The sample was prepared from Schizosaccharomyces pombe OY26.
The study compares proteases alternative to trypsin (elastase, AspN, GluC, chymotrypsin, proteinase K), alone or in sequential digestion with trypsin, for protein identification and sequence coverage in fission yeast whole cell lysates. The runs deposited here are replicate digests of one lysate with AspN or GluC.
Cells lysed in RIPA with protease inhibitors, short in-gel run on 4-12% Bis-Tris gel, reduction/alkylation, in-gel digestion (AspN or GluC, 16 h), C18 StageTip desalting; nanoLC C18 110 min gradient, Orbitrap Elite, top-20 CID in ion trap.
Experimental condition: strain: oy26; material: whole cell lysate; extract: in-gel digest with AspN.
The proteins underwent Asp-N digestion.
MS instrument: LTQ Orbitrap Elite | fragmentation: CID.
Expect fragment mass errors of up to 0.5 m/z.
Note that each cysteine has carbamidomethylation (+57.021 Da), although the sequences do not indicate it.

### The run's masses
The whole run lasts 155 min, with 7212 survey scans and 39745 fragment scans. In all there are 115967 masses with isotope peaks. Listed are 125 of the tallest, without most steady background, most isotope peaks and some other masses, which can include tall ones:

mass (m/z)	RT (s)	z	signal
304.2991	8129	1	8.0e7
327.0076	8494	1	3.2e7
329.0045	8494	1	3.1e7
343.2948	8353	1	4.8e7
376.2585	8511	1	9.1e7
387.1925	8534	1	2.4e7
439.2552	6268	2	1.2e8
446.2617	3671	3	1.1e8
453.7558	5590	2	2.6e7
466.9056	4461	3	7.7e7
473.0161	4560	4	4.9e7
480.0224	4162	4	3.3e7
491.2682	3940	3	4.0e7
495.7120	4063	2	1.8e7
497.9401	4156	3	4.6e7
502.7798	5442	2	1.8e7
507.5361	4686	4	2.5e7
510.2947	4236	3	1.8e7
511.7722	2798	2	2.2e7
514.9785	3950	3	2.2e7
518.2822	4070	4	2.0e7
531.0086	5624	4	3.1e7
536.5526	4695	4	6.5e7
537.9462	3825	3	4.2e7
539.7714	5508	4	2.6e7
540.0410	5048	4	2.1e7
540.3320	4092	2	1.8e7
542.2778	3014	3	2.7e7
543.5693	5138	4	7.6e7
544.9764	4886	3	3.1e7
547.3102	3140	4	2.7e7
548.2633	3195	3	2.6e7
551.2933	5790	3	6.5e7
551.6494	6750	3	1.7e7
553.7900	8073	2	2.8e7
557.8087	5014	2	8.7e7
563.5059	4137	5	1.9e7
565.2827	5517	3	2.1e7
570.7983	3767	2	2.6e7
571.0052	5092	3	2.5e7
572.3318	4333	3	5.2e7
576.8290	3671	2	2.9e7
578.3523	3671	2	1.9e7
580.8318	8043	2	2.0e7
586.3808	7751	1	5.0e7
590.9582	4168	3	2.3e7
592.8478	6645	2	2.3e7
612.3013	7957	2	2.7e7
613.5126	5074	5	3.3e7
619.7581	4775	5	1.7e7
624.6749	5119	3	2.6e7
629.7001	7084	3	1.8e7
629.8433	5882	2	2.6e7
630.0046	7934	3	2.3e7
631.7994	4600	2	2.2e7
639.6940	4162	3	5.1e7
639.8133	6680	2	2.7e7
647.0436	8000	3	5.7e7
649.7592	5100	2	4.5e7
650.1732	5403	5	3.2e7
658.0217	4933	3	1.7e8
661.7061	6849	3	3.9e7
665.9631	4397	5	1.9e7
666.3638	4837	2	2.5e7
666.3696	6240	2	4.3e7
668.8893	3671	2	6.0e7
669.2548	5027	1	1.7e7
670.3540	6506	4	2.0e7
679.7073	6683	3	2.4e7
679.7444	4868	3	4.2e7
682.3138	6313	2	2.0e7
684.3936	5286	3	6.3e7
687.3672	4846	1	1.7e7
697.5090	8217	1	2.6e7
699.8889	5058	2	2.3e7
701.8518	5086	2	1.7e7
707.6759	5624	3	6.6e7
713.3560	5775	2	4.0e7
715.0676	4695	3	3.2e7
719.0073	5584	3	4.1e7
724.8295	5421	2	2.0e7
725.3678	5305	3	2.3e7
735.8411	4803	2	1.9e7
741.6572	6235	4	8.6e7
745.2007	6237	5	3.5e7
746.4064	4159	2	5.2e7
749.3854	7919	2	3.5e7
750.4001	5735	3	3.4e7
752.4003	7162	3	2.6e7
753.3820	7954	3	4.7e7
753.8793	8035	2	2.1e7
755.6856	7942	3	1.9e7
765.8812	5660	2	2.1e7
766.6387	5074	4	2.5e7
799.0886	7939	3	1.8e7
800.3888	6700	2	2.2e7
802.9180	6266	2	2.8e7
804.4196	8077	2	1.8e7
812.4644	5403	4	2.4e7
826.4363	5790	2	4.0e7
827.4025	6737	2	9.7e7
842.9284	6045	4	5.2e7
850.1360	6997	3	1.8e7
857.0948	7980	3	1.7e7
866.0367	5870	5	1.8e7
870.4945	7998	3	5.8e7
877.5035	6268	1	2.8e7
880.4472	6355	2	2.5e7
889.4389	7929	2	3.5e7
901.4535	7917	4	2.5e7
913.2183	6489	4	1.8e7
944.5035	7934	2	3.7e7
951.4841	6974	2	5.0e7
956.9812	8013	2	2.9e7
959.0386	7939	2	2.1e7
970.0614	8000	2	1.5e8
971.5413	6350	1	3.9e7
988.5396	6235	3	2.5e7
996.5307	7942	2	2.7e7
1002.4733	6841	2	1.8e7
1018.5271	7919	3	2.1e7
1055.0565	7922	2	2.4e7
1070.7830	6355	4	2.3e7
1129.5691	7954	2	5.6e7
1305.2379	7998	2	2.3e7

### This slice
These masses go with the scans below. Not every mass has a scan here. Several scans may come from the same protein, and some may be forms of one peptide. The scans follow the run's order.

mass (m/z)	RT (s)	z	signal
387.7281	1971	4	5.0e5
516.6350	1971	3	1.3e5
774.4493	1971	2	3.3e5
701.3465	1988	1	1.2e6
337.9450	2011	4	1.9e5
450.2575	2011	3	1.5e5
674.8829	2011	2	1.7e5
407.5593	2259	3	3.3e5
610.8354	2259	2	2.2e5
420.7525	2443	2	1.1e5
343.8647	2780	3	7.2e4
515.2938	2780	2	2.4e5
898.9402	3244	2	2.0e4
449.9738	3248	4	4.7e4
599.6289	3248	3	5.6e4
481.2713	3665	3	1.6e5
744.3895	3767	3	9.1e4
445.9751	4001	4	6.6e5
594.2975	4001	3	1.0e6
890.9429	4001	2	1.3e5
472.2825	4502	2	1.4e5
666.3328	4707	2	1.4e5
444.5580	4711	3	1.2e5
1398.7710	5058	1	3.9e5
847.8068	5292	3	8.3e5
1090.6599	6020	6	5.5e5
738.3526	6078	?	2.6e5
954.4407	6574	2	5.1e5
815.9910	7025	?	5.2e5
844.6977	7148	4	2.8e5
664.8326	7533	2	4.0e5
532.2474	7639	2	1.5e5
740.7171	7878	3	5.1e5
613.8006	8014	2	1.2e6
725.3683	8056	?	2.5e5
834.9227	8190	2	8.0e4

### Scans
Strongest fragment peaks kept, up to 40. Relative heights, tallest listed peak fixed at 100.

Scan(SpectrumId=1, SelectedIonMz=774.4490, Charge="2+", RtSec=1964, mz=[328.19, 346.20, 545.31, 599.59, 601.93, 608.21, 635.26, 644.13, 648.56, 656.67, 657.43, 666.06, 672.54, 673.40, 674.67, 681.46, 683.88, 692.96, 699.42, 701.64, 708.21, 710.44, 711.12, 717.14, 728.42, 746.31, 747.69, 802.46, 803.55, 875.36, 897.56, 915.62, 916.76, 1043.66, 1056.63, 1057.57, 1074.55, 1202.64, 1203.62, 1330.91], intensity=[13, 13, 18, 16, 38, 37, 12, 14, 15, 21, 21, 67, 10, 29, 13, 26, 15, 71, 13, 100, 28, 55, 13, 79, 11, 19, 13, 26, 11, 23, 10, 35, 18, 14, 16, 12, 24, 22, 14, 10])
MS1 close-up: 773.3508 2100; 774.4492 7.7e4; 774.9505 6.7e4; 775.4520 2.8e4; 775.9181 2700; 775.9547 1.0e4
Labelled peaks:
y3-H2O 328.19
y3 346.20
y5 545.31
b11(2+) 601.93
y11(2+) 608.21
b12(2+) 666.06
y12-H2O(2+) 672.54
y6 673.40
y12(2+) 681.46
b13(2+) 701.64
y13(2+) 717.14
b7-H2O 728.42
b7 746.31
y7 802.46
y7 isotope 803.55
b8 875.36
y8-H2O 897.56
y8 915.62
y8 isotope 916.76
y9 1043.66
b10 1074.55
b11 1202.64
b11 isotope 1203.62
Ranking: {"DAFGNKIEKAKKAK": "firm, 99%"}

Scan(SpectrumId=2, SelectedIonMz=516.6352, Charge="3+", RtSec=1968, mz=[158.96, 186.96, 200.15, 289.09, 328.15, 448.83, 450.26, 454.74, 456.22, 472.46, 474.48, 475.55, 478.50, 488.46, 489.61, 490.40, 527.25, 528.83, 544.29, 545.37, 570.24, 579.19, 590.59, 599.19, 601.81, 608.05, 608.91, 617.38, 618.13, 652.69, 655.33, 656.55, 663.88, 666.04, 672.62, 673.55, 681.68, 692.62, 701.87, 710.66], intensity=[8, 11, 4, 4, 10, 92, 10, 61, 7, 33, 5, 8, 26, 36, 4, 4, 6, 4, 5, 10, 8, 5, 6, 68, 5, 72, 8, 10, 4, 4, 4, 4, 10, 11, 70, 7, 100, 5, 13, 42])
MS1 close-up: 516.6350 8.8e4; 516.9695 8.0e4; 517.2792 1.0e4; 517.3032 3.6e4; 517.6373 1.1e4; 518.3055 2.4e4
Same neutral mass as scan 1, at another charge and at about the same time. The peaks in common include scan 1's b11(2+), b12(2+), b13(2+), y5, y11(2+) and y12(2+).
Labelled peaks:
a2 158.96
b2 186.96
y2-H2O 200.15
y3-H2O 328.15
y12(3+) 454.74
y4-H2O 456.22
y4 474.48
y13(3+) 478.50
y5 545.37
b11(2+) 601.81
y11(2+) 608.05
b12(2+) 666.04
y12(2+) 681.68
b13(2+) 701.87
Ranking: {"DAFGNKIEKAKKAK": "firm, 99%"}

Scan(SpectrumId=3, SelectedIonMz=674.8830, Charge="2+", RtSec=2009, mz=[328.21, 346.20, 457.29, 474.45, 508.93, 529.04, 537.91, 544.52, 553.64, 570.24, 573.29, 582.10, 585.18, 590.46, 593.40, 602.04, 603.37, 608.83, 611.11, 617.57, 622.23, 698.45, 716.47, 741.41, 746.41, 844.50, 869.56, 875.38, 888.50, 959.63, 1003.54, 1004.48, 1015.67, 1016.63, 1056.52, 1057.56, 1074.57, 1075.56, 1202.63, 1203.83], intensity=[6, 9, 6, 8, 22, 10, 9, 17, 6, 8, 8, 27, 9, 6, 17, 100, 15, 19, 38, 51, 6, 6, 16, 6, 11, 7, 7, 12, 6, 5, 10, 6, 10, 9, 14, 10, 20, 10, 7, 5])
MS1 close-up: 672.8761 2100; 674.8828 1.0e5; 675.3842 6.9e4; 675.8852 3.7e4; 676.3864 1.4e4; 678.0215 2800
Against scan 1, this peptide measures about 199.13 Da lighter. The peaks in common include scan 1's b7, b8, b10, b11 and b11(2+). Shifted by that mass: that scan's y5 to 346.20 (y3 here), y6 to 474.45 (y4 here), y7 to 603.37 (y5 here), y8 to 716.47 (y6 here), y9 to 844.50 (y7 here).
Labelled peaks:
y3-H2O 328.21
y3 346.20
y4-NH3 457.29
y4 474.45
b10(2+) 537.91
y10(2+) 582.10
b11(2+) 602.04
y5 603.37
y11(2+) 617.57
y6-H2O 698.45
y6 716.47
b7 746.41
y7 844.50
b8 875.38
b9 1003.54
b9 isotope 1004.48
y9 1015.67
b10-H2O 1056.52
b10 1074.57
b10 isotope 1075.56
b11 1202.63
Ranking: {"DAFGNKIEKAKK": "firm, 99%"}

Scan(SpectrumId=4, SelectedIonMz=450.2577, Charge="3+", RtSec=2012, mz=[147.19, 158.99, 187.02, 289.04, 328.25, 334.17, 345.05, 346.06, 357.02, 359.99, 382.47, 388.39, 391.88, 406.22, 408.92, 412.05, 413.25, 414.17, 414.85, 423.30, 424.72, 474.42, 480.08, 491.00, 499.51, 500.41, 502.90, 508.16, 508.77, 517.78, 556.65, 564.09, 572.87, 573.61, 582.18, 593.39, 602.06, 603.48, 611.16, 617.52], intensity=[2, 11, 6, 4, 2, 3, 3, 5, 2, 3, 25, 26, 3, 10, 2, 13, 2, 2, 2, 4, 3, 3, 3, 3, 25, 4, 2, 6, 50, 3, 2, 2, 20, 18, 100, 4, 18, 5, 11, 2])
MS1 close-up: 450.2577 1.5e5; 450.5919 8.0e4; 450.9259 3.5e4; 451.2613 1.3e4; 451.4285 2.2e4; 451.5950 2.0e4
Same neutral mass as scan 3, at another charge and at about the same time. Shared peaks include that scan's b11(2+), y3, y4, y5 and y10(2+).
Labelled peaks:
y1 147.19
a2 158.99
b2 187.02
b3 334.17
y3 346.06
y10(3+) 388.39
y11(3+) 412.05
y4 474.42
y9-H2O(2+) 499.51
y9(2+) 508.77
y10-H2O(2+) 572.87
y10(2+) 582.18
b11(2+) 602.06
y5 603.48
Ranking: {"DAFGNKIEKAKK": "firm, 99%"}

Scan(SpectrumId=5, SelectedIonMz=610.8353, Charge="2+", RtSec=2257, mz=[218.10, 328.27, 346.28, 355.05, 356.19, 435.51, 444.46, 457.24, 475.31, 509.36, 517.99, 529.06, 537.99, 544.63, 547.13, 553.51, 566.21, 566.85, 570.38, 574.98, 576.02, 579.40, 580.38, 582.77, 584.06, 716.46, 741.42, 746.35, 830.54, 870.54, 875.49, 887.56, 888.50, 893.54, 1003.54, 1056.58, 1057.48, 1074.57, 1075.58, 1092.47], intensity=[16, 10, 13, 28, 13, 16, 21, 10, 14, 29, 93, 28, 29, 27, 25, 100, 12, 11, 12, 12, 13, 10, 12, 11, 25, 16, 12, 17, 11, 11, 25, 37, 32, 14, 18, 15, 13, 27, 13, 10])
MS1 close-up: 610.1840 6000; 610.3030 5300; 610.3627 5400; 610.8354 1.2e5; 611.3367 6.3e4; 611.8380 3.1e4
Compared with scan 4, the neutral mass is about 128.10 Da lighter. Shifted by that mass, divided by the ion's charge: that scan's b11(2+) to 537.99 (b10(2+) here), y3 to 218.10 (y2 here), y4 to 346.28 (y3 here), y5 to 475.31 (y4 here), y9(2+) to 444.46 (y8(2+) here).
Labelled peaks:
y2 218.10
y3-H2O 328.27
y3 346.28
y8(2+) 444.46
y4 475.31
y9(2+) 517.99
b10(2+) 537.99
y10(2+) 553.51
y5-H2O 570.38
y6 716.46
b7 746.35
y7 830.54
y8-NH3 870.54
b8 875.49
y8 887.56
b9 1003.54
b10-H2O 1056.58
b10-H2O isotope 1057.48
b10 1074.57
b10 isotope 1075.58
Ranking: {"DAFGNKIEKAK": "firm, 99%"}

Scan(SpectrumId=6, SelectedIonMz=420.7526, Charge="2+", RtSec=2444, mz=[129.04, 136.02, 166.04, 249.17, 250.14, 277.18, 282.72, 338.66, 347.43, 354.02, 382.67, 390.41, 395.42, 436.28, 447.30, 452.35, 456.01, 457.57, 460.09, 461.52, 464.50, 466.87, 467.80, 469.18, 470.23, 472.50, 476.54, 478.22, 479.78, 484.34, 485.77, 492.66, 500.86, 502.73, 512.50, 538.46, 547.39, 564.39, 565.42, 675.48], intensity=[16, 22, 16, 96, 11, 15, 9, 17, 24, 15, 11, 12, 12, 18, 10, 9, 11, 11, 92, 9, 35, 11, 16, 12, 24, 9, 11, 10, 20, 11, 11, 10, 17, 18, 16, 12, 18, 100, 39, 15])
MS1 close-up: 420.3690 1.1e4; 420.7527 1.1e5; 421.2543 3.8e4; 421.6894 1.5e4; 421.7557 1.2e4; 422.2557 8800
Labelled peaks: no ion series assigned
Ranking: no reliable match

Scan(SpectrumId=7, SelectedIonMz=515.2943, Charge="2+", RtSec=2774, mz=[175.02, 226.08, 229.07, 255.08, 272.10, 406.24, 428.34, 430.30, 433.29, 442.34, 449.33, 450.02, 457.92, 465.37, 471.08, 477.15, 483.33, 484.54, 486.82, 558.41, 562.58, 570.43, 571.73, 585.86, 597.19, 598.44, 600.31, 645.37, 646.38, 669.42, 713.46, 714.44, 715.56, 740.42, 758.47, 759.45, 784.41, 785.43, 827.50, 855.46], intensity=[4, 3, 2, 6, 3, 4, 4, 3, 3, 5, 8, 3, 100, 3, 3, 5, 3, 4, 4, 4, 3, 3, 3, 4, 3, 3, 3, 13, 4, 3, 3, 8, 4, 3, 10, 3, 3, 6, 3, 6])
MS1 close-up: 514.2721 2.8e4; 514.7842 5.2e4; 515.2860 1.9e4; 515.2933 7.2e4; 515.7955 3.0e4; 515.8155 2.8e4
Labelled peaks:
y1 175.02
y2-NH3 229.07
b2-NH3 255.08
b2 272.10
y4 430.30
y8(2+) 457.92
y5 558.41
b5 600.31
y6 645.37
y6 isotope 646.38
b6 713.46
y7-H2O 740.42
y7 758.47
y7 isotope 759.45
b7 784.41
a8 827.50
b8 855.46
Ranking: {"DRISQLAAR": "firm, 99%"}

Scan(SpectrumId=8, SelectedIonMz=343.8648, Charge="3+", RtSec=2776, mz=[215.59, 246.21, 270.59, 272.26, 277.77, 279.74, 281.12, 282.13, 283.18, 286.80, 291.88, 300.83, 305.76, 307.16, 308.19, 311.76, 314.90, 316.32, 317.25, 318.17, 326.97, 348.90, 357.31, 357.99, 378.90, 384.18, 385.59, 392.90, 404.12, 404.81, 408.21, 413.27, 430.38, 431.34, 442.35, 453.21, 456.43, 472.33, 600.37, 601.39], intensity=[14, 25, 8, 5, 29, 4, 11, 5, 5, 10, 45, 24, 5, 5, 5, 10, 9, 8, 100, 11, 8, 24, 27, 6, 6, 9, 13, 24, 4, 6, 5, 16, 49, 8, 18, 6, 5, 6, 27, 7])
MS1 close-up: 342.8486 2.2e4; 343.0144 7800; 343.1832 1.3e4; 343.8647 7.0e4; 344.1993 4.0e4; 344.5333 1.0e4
Same neutral mass as scan 7, at another charge and at about the same time. Recurring here: scan 7's b2, b5 and y4.
Labelled peaks:
y4(2+) 215.59
y2 246.21
b2 272.26
y5(2+) 279.74
b5-H2O(2+) 291.88
b5(2+) 300.83
y3 317.25
a3 or b6(2+) 357.31
b7(2+) 392.90
y4-NH3 413.27
y4 430.38
y4 isotope 431.34
b4 472.33
b5 600.37
b5 isotope 601.39
Ranking: {"DRISQLAAR": "firm, 99%"}

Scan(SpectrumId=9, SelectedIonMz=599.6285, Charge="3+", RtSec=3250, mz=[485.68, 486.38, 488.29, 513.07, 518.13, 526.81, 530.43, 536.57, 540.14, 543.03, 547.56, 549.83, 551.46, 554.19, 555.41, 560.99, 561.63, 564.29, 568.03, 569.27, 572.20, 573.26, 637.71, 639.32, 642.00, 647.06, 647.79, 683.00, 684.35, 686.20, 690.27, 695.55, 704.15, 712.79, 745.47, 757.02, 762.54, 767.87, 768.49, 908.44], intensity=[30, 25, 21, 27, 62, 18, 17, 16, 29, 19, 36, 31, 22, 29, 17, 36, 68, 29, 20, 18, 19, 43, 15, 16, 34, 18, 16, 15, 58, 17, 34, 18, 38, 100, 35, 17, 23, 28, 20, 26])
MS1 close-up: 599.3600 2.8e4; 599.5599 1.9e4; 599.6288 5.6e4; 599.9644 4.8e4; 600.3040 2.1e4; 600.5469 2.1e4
Labelled peaks:
y4 488.29
b9(2+) 526.81
y10(2+) 547.56
y15(3+) 561.63
y12(2+) 639.32
y13(2+) or b13(2+) 704.15
y7 745.47
y14(2+) 767.87
y8 908.44
Ranking: {"DM(ox)KELAGKYGSLPEDK": "firm, 99%"}

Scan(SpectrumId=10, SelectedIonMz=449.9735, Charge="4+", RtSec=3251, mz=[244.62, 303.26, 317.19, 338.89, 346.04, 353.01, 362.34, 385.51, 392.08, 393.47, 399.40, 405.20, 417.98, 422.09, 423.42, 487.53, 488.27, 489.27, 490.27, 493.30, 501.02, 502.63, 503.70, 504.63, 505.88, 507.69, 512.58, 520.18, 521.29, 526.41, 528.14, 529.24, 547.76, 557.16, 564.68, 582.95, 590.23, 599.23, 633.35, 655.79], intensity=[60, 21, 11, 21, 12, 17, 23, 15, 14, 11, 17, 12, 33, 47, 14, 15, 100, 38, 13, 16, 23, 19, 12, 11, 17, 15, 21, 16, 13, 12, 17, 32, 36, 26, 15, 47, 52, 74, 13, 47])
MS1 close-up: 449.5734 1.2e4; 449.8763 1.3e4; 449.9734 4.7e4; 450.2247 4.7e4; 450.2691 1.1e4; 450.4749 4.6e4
Labelled peaks:
y4(2+) 244.62
b5(2+) 317.19
y4 488.27
y4 isotope 489.27
b4 520.18
y10(2+) 547.76
y11(2+) 582.95
b11(2+) 599.23
b5 633.35
b12(2+) 655.79
Ranking: {"DM(ox)KELAGKYGSLPEDK": "firm, 99%"}

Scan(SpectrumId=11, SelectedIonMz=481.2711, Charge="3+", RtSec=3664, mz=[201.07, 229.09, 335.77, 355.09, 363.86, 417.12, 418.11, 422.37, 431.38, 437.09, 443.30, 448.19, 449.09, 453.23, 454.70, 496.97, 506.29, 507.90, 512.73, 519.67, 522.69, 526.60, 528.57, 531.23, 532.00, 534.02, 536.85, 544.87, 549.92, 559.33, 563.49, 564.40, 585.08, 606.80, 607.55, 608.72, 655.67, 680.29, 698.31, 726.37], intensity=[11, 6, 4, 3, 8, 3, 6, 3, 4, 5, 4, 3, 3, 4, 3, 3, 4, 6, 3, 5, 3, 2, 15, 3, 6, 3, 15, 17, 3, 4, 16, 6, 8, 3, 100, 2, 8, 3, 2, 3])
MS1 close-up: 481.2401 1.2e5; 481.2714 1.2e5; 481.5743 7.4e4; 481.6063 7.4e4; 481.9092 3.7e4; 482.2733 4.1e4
Labelled peaks:
a2 201.07
y10(2+) 528.57
y11(2+) 563.49
y12(2+) or b12(2+) 607.55
Ranking: {"DISAPASTSRKVLP": "fair, 80%"}

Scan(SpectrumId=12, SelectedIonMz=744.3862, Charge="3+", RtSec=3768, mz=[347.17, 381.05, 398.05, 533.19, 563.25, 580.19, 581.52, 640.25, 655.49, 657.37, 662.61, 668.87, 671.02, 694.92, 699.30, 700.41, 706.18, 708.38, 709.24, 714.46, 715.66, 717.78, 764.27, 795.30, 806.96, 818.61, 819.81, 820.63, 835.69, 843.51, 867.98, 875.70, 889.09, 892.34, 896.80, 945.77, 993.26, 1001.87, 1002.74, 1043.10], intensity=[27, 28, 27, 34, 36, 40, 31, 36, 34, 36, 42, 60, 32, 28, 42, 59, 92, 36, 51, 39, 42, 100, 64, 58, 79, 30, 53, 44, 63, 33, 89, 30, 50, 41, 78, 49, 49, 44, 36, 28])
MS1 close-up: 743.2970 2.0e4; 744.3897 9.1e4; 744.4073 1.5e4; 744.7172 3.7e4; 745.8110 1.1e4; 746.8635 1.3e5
Labelled peaks:
y5 or b9(2+) 563.25
y18(3+) 706.18
y7 764.27
y14(2+) 819.81
y8 892.34
y16(2+) 945.77
y9 993.26
y17(2+) 1001.87
b18(2+) 1043.10
Ranking: {"DILNHFQKELTKSNGETEK": "good, 90%"}

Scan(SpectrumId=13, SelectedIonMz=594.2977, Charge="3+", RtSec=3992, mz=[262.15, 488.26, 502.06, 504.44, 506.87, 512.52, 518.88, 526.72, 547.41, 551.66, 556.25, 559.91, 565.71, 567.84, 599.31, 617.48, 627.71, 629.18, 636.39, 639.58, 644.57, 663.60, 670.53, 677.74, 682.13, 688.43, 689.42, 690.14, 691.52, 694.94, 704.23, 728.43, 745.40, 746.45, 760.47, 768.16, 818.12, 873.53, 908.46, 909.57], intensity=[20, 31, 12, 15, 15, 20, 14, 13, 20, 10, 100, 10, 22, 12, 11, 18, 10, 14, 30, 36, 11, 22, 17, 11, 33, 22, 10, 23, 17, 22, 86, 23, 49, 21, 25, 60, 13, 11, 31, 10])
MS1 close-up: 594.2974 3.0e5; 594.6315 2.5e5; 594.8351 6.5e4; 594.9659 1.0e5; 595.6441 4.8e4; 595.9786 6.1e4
Relative to scan 9, the neutral mass is about 15.99 Da lighter. The peaks in common include scan 9's y4, y8, y12(2+) and y14(2+). Moved by the same mass, divided by the ion's charge: scan 9's y15(3+) to 556.25.
Labelled peaks:
y2 262.15
y4 488.26
y14(3+) 512.52
y9(2+) or b9(2+) 518.88
y10(2+) or b10(2+) 547.41
y15(3+) 556.25
b5-H2O 599.31
b5 617.48
y12(2+) 639.58
y6 688.43
y6 isotope 689.42
y13-H2O(2+) 694.94
y13(2+) 704.23
y7-NH3 or b7-NH3 728.43
y7 or b7 745.40
b14(2+) 760.47
y14(2+) 768.16
b15(2+) 818.12
b8 873.53
y8 908.46
y8 isotope 909.57
Ranking: {"DMKELAGKYGSLPEDK": "firm, 99%"}

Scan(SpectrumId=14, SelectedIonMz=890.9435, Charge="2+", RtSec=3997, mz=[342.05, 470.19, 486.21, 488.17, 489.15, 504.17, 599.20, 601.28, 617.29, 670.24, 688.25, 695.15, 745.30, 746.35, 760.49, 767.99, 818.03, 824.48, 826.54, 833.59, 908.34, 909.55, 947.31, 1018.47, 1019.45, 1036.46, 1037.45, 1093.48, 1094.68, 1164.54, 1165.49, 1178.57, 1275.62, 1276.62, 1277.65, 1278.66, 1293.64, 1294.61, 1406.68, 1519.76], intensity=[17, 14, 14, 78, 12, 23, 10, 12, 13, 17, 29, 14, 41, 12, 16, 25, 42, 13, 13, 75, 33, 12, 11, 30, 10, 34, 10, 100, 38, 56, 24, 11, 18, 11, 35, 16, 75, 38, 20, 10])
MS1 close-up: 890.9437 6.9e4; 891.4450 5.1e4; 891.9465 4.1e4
Same neutral mass as scan 13, at another charge and at about the same time. Recurring here: that scan's b5, b14(2+), b15(2+), y4, y8 and y14(2+).
Labelled peaks:
y4-H2O 470.19
b4-H2O 486.21
y4 488.17
y4 isotope 489.15
b4 504.17
b5-H2O 599.20
y5 601.28
b5 617.29
b6-H2O 670.24
b6 or y6 688.25
y7 or b7 745.30
b14(2+) 760.49
y14(2+) 767.99
b15(2+) 818.03
y15-H2O(2+) 824.48
y15(2+) 833.59
y8 908.34
b9-H2O 1018.47
y9 1036.46
y9 isotope 1037.45
y10 1093.48
y10 isotope 1094.68
y11 1164.54
y11 isotope 1165.49
b12-H2O 1275.62
y12 1277.65
y12 isotope 1278.66
b12 1293.64
b12 isotope 1294.61
y13 1406.68
b14 1519.76
Ranking: {"DMKELAGKYGSLPEDK": "firm, 99%"}

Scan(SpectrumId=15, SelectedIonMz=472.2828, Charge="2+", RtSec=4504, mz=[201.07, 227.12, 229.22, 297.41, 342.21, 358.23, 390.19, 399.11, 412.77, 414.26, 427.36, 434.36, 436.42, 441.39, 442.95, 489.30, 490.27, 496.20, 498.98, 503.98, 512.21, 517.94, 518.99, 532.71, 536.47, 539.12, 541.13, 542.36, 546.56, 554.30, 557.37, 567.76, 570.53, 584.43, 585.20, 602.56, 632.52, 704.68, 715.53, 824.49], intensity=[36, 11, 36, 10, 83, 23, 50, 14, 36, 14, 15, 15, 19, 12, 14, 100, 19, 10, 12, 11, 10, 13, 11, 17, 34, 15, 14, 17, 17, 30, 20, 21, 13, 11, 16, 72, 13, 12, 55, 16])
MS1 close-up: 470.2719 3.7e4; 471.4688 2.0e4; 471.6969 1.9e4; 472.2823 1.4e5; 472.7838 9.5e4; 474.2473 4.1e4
Labelled peaks:
a2 201.07
b2 229.22
b3 342.21
y6(2+) 358.23
y3 390.19
b7(2+) 412.77
y4 489.30
y4 isotope 490.27
b5 554.30
y5-H2O 584.43
y5 602.56
y6 715.53
b7 824.49
Ranking: {"DILLVNRT": "firm, 99%"}

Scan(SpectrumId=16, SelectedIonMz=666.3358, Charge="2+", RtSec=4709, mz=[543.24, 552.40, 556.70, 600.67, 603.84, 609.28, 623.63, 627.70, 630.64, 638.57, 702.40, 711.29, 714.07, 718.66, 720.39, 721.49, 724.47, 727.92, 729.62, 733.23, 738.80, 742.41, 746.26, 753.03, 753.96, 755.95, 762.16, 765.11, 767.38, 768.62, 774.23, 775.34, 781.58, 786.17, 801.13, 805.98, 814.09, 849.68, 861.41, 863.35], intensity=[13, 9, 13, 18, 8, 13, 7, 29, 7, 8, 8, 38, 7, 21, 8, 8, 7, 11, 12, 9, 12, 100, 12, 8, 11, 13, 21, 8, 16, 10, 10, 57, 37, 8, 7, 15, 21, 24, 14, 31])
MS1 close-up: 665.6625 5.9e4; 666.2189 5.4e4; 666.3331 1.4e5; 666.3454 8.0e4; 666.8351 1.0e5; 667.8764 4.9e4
Labelled peaks:
y8 861.41
Ranking: {"DLLESFAKAHSN": "good, 90%"}

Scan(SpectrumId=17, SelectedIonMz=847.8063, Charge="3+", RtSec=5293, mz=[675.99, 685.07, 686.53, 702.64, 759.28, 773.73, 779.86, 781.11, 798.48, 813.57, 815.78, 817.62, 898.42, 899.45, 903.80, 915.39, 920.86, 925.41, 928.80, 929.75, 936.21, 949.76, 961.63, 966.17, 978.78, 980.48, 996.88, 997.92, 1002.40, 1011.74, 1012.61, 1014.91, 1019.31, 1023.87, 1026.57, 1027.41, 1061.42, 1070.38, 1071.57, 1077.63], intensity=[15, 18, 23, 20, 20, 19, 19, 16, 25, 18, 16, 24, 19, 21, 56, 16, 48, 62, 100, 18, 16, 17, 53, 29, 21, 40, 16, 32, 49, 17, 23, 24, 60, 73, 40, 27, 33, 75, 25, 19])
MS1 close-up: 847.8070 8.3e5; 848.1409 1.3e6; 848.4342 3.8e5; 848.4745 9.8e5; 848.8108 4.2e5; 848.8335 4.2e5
Labelled peaks:
b17(2+) 928.80
y10 1026.57
y10 isotope 1027.41
b20(2+) 1070.38
Ranking: {"DSVLARPTPAELHKLNIPVSPTVS": "speculative, 25%"}

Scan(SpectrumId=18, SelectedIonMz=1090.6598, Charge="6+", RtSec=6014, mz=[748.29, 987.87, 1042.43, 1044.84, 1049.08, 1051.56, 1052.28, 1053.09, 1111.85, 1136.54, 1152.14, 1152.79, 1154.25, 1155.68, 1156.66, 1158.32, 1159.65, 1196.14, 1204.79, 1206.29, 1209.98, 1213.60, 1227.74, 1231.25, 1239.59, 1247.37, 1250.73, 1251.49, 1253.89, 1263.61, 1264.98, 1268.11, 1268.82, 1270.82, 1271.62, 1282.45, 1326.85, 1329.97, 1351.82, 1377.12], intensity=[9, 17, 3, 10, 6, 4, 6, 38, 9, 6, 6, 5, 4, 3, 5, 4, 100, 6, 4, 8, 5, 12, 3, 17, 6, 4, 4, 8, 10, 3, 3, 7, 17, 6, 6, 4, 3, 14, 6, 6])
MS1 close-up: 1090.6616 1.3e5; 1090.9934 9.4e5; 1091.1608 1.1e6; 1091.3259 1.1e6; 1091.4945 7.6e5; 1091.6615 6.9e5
Labelled peaks: no ion series assigned
Ranking: no reliable match

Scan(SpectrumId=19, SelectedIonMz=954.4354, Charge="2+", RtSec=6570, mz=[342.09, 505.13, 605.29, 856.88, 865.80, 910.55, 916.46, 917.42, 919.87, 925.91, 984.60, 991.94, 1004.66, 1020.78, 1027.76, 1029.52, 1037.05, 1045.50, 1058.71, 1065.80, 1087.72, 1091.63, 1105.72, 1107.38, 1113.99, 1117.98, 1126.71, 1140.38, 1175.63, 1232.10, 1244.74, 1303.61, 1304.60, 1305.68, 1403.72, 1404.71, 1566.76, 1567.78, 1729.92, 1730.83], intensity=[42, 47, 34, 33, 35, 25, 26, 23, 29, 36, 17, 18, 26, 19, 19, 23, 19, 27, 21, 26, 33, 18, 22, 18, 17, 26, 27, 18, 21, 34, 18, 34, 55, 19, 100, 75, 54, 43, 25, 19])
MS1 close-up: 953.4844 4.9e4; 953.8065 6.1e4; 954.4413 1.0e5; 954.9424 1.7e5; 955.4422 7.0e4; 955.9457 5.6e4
Labelled peaks:
y2 342.09
y3 505.13
b5 605.29
y9 1091.63
y11 1303.61
b12 1304.60
b12 isotope 1305.68
b13 1403.72
b14 1566.76
b14 isotope 1567.78
b15 1729.92
b15 isotope 1730.83
Ranking: {"DLKFTPDGETSLVYYC": "good, 90%"}

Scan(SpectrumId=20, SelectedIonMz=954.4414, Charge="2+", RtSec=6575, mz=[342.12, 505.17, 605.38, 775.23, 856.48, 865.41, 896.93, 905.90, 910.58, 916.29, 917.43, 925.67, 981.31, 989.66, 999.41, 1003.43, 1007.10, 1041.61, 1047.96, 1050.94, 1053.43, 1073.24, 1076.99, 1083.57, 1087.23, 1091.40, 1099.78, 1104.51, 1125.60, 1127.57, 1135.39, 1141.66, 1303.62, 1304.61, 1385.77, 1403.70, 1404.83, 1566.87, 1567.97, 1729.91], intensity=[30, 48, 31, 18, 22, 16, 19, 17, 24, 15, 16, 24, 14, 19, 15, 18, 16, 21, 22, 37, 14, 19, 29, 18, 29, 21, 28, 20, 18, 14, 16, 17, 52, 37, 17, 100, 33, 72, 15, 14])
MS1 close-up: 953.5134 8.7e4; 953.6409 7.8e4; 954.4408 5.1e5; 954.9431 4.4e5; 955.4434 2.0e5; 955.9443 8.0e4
The same precursor as scan 19 and at about the same time. Shared peaks include that scan's b5, b13, b14, b15, y2, y3, y9 and y11.
Labelled peaks:
y2 342.12
y3 505.17
b5 605.38
b8-H2O or b15-H2O(2+) 856.48
b15(2+) 865.41
y15(2+) 896.93
b9 1003.43
y9 1091.40
b10 1104.51
y11 1303.62
b13-H2O 1385.77
b13 1403.70
b13 isotope 1404.83
b14 1566.87
b14 isotope 1567.97
b15 1729.91
Ranking: {"DLKFTPDGETSLVYYC": "firm, 99%"}

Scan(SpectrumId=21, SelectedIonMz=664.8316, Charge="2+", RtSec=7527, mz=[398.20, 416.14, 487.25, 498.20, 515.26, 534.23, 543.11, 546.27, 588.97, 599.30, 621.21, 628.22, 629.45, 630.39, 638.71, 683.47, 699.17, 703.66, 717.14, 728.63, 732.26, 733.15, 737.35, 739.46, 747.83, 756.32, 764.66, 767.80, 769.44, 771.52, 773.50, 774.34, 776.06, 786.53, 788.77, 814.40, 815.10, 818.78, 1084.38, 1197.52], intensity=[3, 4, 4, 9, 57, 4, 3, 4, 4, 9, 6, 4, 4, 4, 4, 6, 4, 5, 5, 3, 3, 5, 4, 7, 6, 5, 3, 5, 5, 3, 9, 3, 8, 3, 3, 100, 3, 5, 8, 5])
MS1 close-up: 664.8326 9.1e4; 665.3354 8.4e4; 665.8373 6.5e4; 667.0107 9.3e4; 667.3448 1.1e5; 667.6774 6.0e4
Labelled peaks:
b4-H2O 398.20
b4 416.14
a5 487.25
b5-NH3 498.20
b5 515.26
y7 814.40
b10 1084.38
b11 1197.52
Ranking: {"DVSNVPEDDLLI": "good, 90%"}

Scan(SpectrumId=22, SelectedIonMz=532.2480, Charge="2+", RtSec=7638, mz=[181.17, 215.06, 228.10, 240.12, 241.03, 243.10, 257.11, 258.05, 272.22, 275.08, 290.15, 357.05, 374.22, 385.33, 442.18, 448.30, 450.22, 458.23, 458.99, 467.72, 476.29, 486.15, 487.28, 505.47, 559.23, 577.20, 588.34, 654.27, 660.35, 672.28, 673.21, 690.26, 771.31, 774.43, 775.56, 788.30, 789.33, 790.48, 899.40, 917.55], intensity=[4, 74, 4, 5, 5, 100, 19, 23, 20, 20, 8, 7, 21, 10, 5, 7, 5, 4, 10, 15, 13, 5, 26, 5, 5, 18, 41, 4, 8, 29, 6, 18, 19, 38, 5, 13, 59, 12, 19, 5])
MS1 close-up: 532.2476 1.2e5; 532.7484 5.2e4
Labelled peaks:
y2-H2O 257.11
y2-NH3 258.05
y2 275.08
b2 290.15
y3 374.22
a3 448.30
b3-H2O 458.23
b3 476.29
y4 487.28
b4-H2O 559.23
b4 577.20
y5 588.34
b5-H2O 672.28
b5-H2O isotope 673.21
b5 690.26
b6-H2O 771.31
y6 774.43
y6 isotope 775.56
b6 789.33
b6 isotope 790.48
b7-H2O 899.40
Ranking: {"(ac)-SCWTLVQQ": "firm, 99%"}

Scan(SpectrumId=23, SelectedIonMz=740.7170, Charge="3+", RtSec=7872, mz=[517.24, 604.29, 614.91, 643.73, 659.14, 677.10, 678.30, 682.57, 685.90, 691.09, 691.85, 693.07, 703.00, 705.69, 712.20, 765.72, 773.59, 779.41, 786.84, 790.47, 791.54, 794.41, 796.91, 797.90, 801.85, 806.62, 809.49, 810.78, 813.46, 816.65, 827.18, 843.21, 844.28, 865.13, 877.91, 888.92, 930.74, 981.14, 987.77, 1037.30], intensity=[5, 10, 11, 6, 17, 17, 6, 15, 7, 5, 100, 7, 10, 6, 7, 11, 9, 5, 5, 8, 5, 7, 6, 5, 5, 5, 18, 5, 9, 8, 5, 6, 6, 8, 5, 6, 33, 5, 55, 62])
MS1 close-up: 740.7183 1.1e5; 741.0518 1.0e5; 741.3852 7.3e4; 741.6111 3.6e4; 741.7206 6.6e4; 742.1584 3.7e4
Labelled peaks:
y4 517.24
y5 604.29
b19(3+) 691.85
y13(2+) 703.00
b14(2+) 765.72
y7 790.47
y7 isotope 791.54
b7 816.65
b17(2+) 930.74
b18(2+) 987.77
b19(2+) 1037.30
Ranking: {"DVCEKAISIIMGLVSSRNVE": "firm, 99%"}

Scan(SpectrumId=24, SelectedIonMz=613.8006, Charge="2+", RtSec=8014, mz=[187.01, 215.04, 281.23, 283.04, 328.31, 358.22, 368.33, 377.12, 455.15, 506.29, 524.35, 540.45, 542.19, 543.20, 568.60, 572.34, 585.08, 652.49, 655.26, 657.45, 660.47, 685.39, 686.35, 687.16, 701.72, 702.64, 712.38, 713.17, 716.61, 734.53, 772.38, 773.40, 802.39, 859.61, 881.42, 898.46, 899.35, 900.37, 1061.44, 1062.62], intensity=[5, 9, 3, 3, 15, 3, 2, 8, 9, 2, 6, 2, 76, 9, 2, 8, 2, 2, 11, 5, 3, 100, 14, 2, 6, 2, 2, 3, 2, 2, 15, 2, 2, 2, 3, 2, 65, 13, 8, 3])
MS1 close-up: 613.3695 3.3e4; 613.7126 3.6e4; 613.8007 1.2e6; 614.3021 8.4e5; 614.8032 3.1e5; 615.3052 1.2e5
Labelled peaks:
a2 187.01
b2 215.04
y2 281.23
b3 328.31
y4 455.15
y5 542.19
y5 isotope 543.20
b5 572.34
y6 655.26
a6 657.45
b6 685.39
b6 isotope 686.35
b7 772.38
b7 isotope 773.40
y7 802.39
y8-H2O 881.42
y8 899.35
y8 isotope 900.37
b10 1061.44
b10 isotope 1062.62
Ranking: {"DVIPFLSSSDF": "firm, 99%"}

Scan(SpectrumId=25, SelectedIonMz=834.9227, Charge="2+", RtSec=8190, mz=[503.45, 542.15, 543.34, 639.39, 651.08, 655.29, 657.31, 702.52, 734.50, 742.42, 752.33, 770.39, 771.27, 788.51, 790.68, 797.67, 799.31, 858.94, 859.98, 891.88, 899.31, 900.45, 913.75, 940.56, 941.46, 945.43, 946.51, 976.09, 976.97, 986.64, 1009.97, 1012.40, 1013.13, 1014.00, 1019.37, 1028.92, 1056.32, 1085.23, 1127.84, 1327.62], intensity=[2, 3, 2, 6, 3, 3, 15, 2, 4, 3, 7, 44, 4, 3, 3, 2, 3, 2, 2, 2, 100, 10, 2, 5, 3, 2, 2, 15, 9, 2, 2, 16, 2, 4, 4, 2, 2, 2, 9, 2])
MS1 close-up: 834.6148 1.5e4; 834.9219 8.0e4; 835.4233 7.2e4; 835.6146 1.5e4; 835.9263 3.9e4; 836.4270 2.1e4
Against scan 24, this peptide measures about 442.24 Da heavier. Recurring here: that scan's y5, y6 and y8. Moved by the same mass: that scan's b2 to 657.31 (b6 here), b3 to 770.39 (b7 here).
Labelled peaks:
y5 542.15
b6-H2O 639.39
y6 655.29
b6 657.31
a7 742.42
b7-H2O 752.33
b7 770.39
b7 isotope 771.27
y8 899.31
y8 isotope 900.45
y9 1012.40
y12 1327.62
Ranking: {"DLITDVIPFLSSSDF": "good, 90%"}

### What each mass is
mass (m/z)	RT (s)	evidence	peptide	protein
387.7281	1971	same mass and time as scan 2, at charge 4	DAFGNKIEKAKKAK	tef3
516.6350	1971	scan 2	DAFGNKIEKAKKAK	tef3
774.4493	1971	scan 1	DAFGNKIEKAKKAK	tef3
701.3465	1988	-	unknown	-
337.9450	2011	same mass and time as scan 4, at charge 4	DAFGNKIEKAKK	tef3
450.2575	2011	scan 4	DAFGNKIEKAKK	tef3
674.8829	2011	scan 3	DAFGNKIEKAKK	tef3
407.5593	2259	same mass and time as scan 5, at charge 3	DAFGNKIEKAK	tef3
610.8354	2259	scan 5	DAFGNKIEKAK	tef3
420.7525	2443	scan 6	unknown	-
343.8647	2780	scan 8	DRISQLAAR	sec26
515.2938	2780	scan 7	DRISQLAAR	sec26
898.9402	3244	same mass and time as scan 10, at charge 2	DM(ox)KELAGKYGSLPEDK	SPAC1F12.07
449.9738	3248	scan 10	DM(ox)KELAGKYGSLPEDK	SPAC1F12.07
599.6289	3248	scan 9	DM(ox)KELAGKYGSLPEDK	SPAC1F12.07
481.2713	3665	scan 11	DISAPASTSRKVLP (uncertain)	sec26, if the peptide is right
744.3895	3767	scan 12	DILNHFQKELTKSNGETEK	sec26
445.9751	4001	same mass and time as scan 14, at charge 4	DMKELAGKYGSLPEDK	SPAC1F12.07
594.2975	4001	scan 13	DMKELAGKYGSLPEDK	SPAC1F12.07
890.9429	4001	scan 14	DMKELAGKYGSLPEDK	SPAC1F12.07
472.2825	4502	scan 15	DILLVNRT	sec26
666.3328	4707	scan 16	DLLESFAKAHSN	SPAC1F12.07
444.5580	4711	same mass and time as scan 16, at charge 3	DLLESFAKAHSN	SPAC1F12.07
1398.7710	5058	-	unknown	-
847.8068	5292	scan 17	DSVLARPTPAELHKLNIPVSPTVS (only a guess)	SPAC1F12.07, if the peptide is right
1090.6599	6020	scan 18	unknown	-
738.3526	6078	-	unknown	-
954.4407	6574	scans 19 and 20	DLKFTPDGETSLVYYC	SPAC1F12.07
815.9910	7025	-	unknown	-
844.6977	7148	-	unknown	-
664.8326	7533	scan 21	DVSNVPEDDLLI	sec26
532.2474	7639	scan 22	(ac)-SCWTLVQQ	sec26
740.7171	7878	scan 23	DVCEKAISIIMGLVSSRNVE	sec26
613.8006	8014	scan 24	DVIPFLSSSDF	sec26
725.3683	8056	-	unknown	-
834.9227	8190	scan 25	DLITDVIPFLSSSDF	sec26

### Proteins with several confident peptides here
- Scans 1, 2, 3, 4 and 5: 3 peptides of Elongation factor 3 (tef3, O94489). These scans cover residues 1005-1018 of its 1047 residues.
- Scans 7, 8, 12, 15, 21, 22, 23, 24 and 25: 8 peptides of Coatomer subunit beta (sec26, Q9UUF7). These scans cover residues 2-9, 299-307, 314-367, 490-501 and 742-749 of its 940 residues. Scan 11 may belong here too.
- Scans 9, 10, 13, 14, 16, 19 and 20: 3 peptides of Putative phosphoserine aminotransferase (SPAC1F12.07, Q10349). These scans cover residues 134-165 and 378-389 of its 389 residues. Scan 17 may belong here too.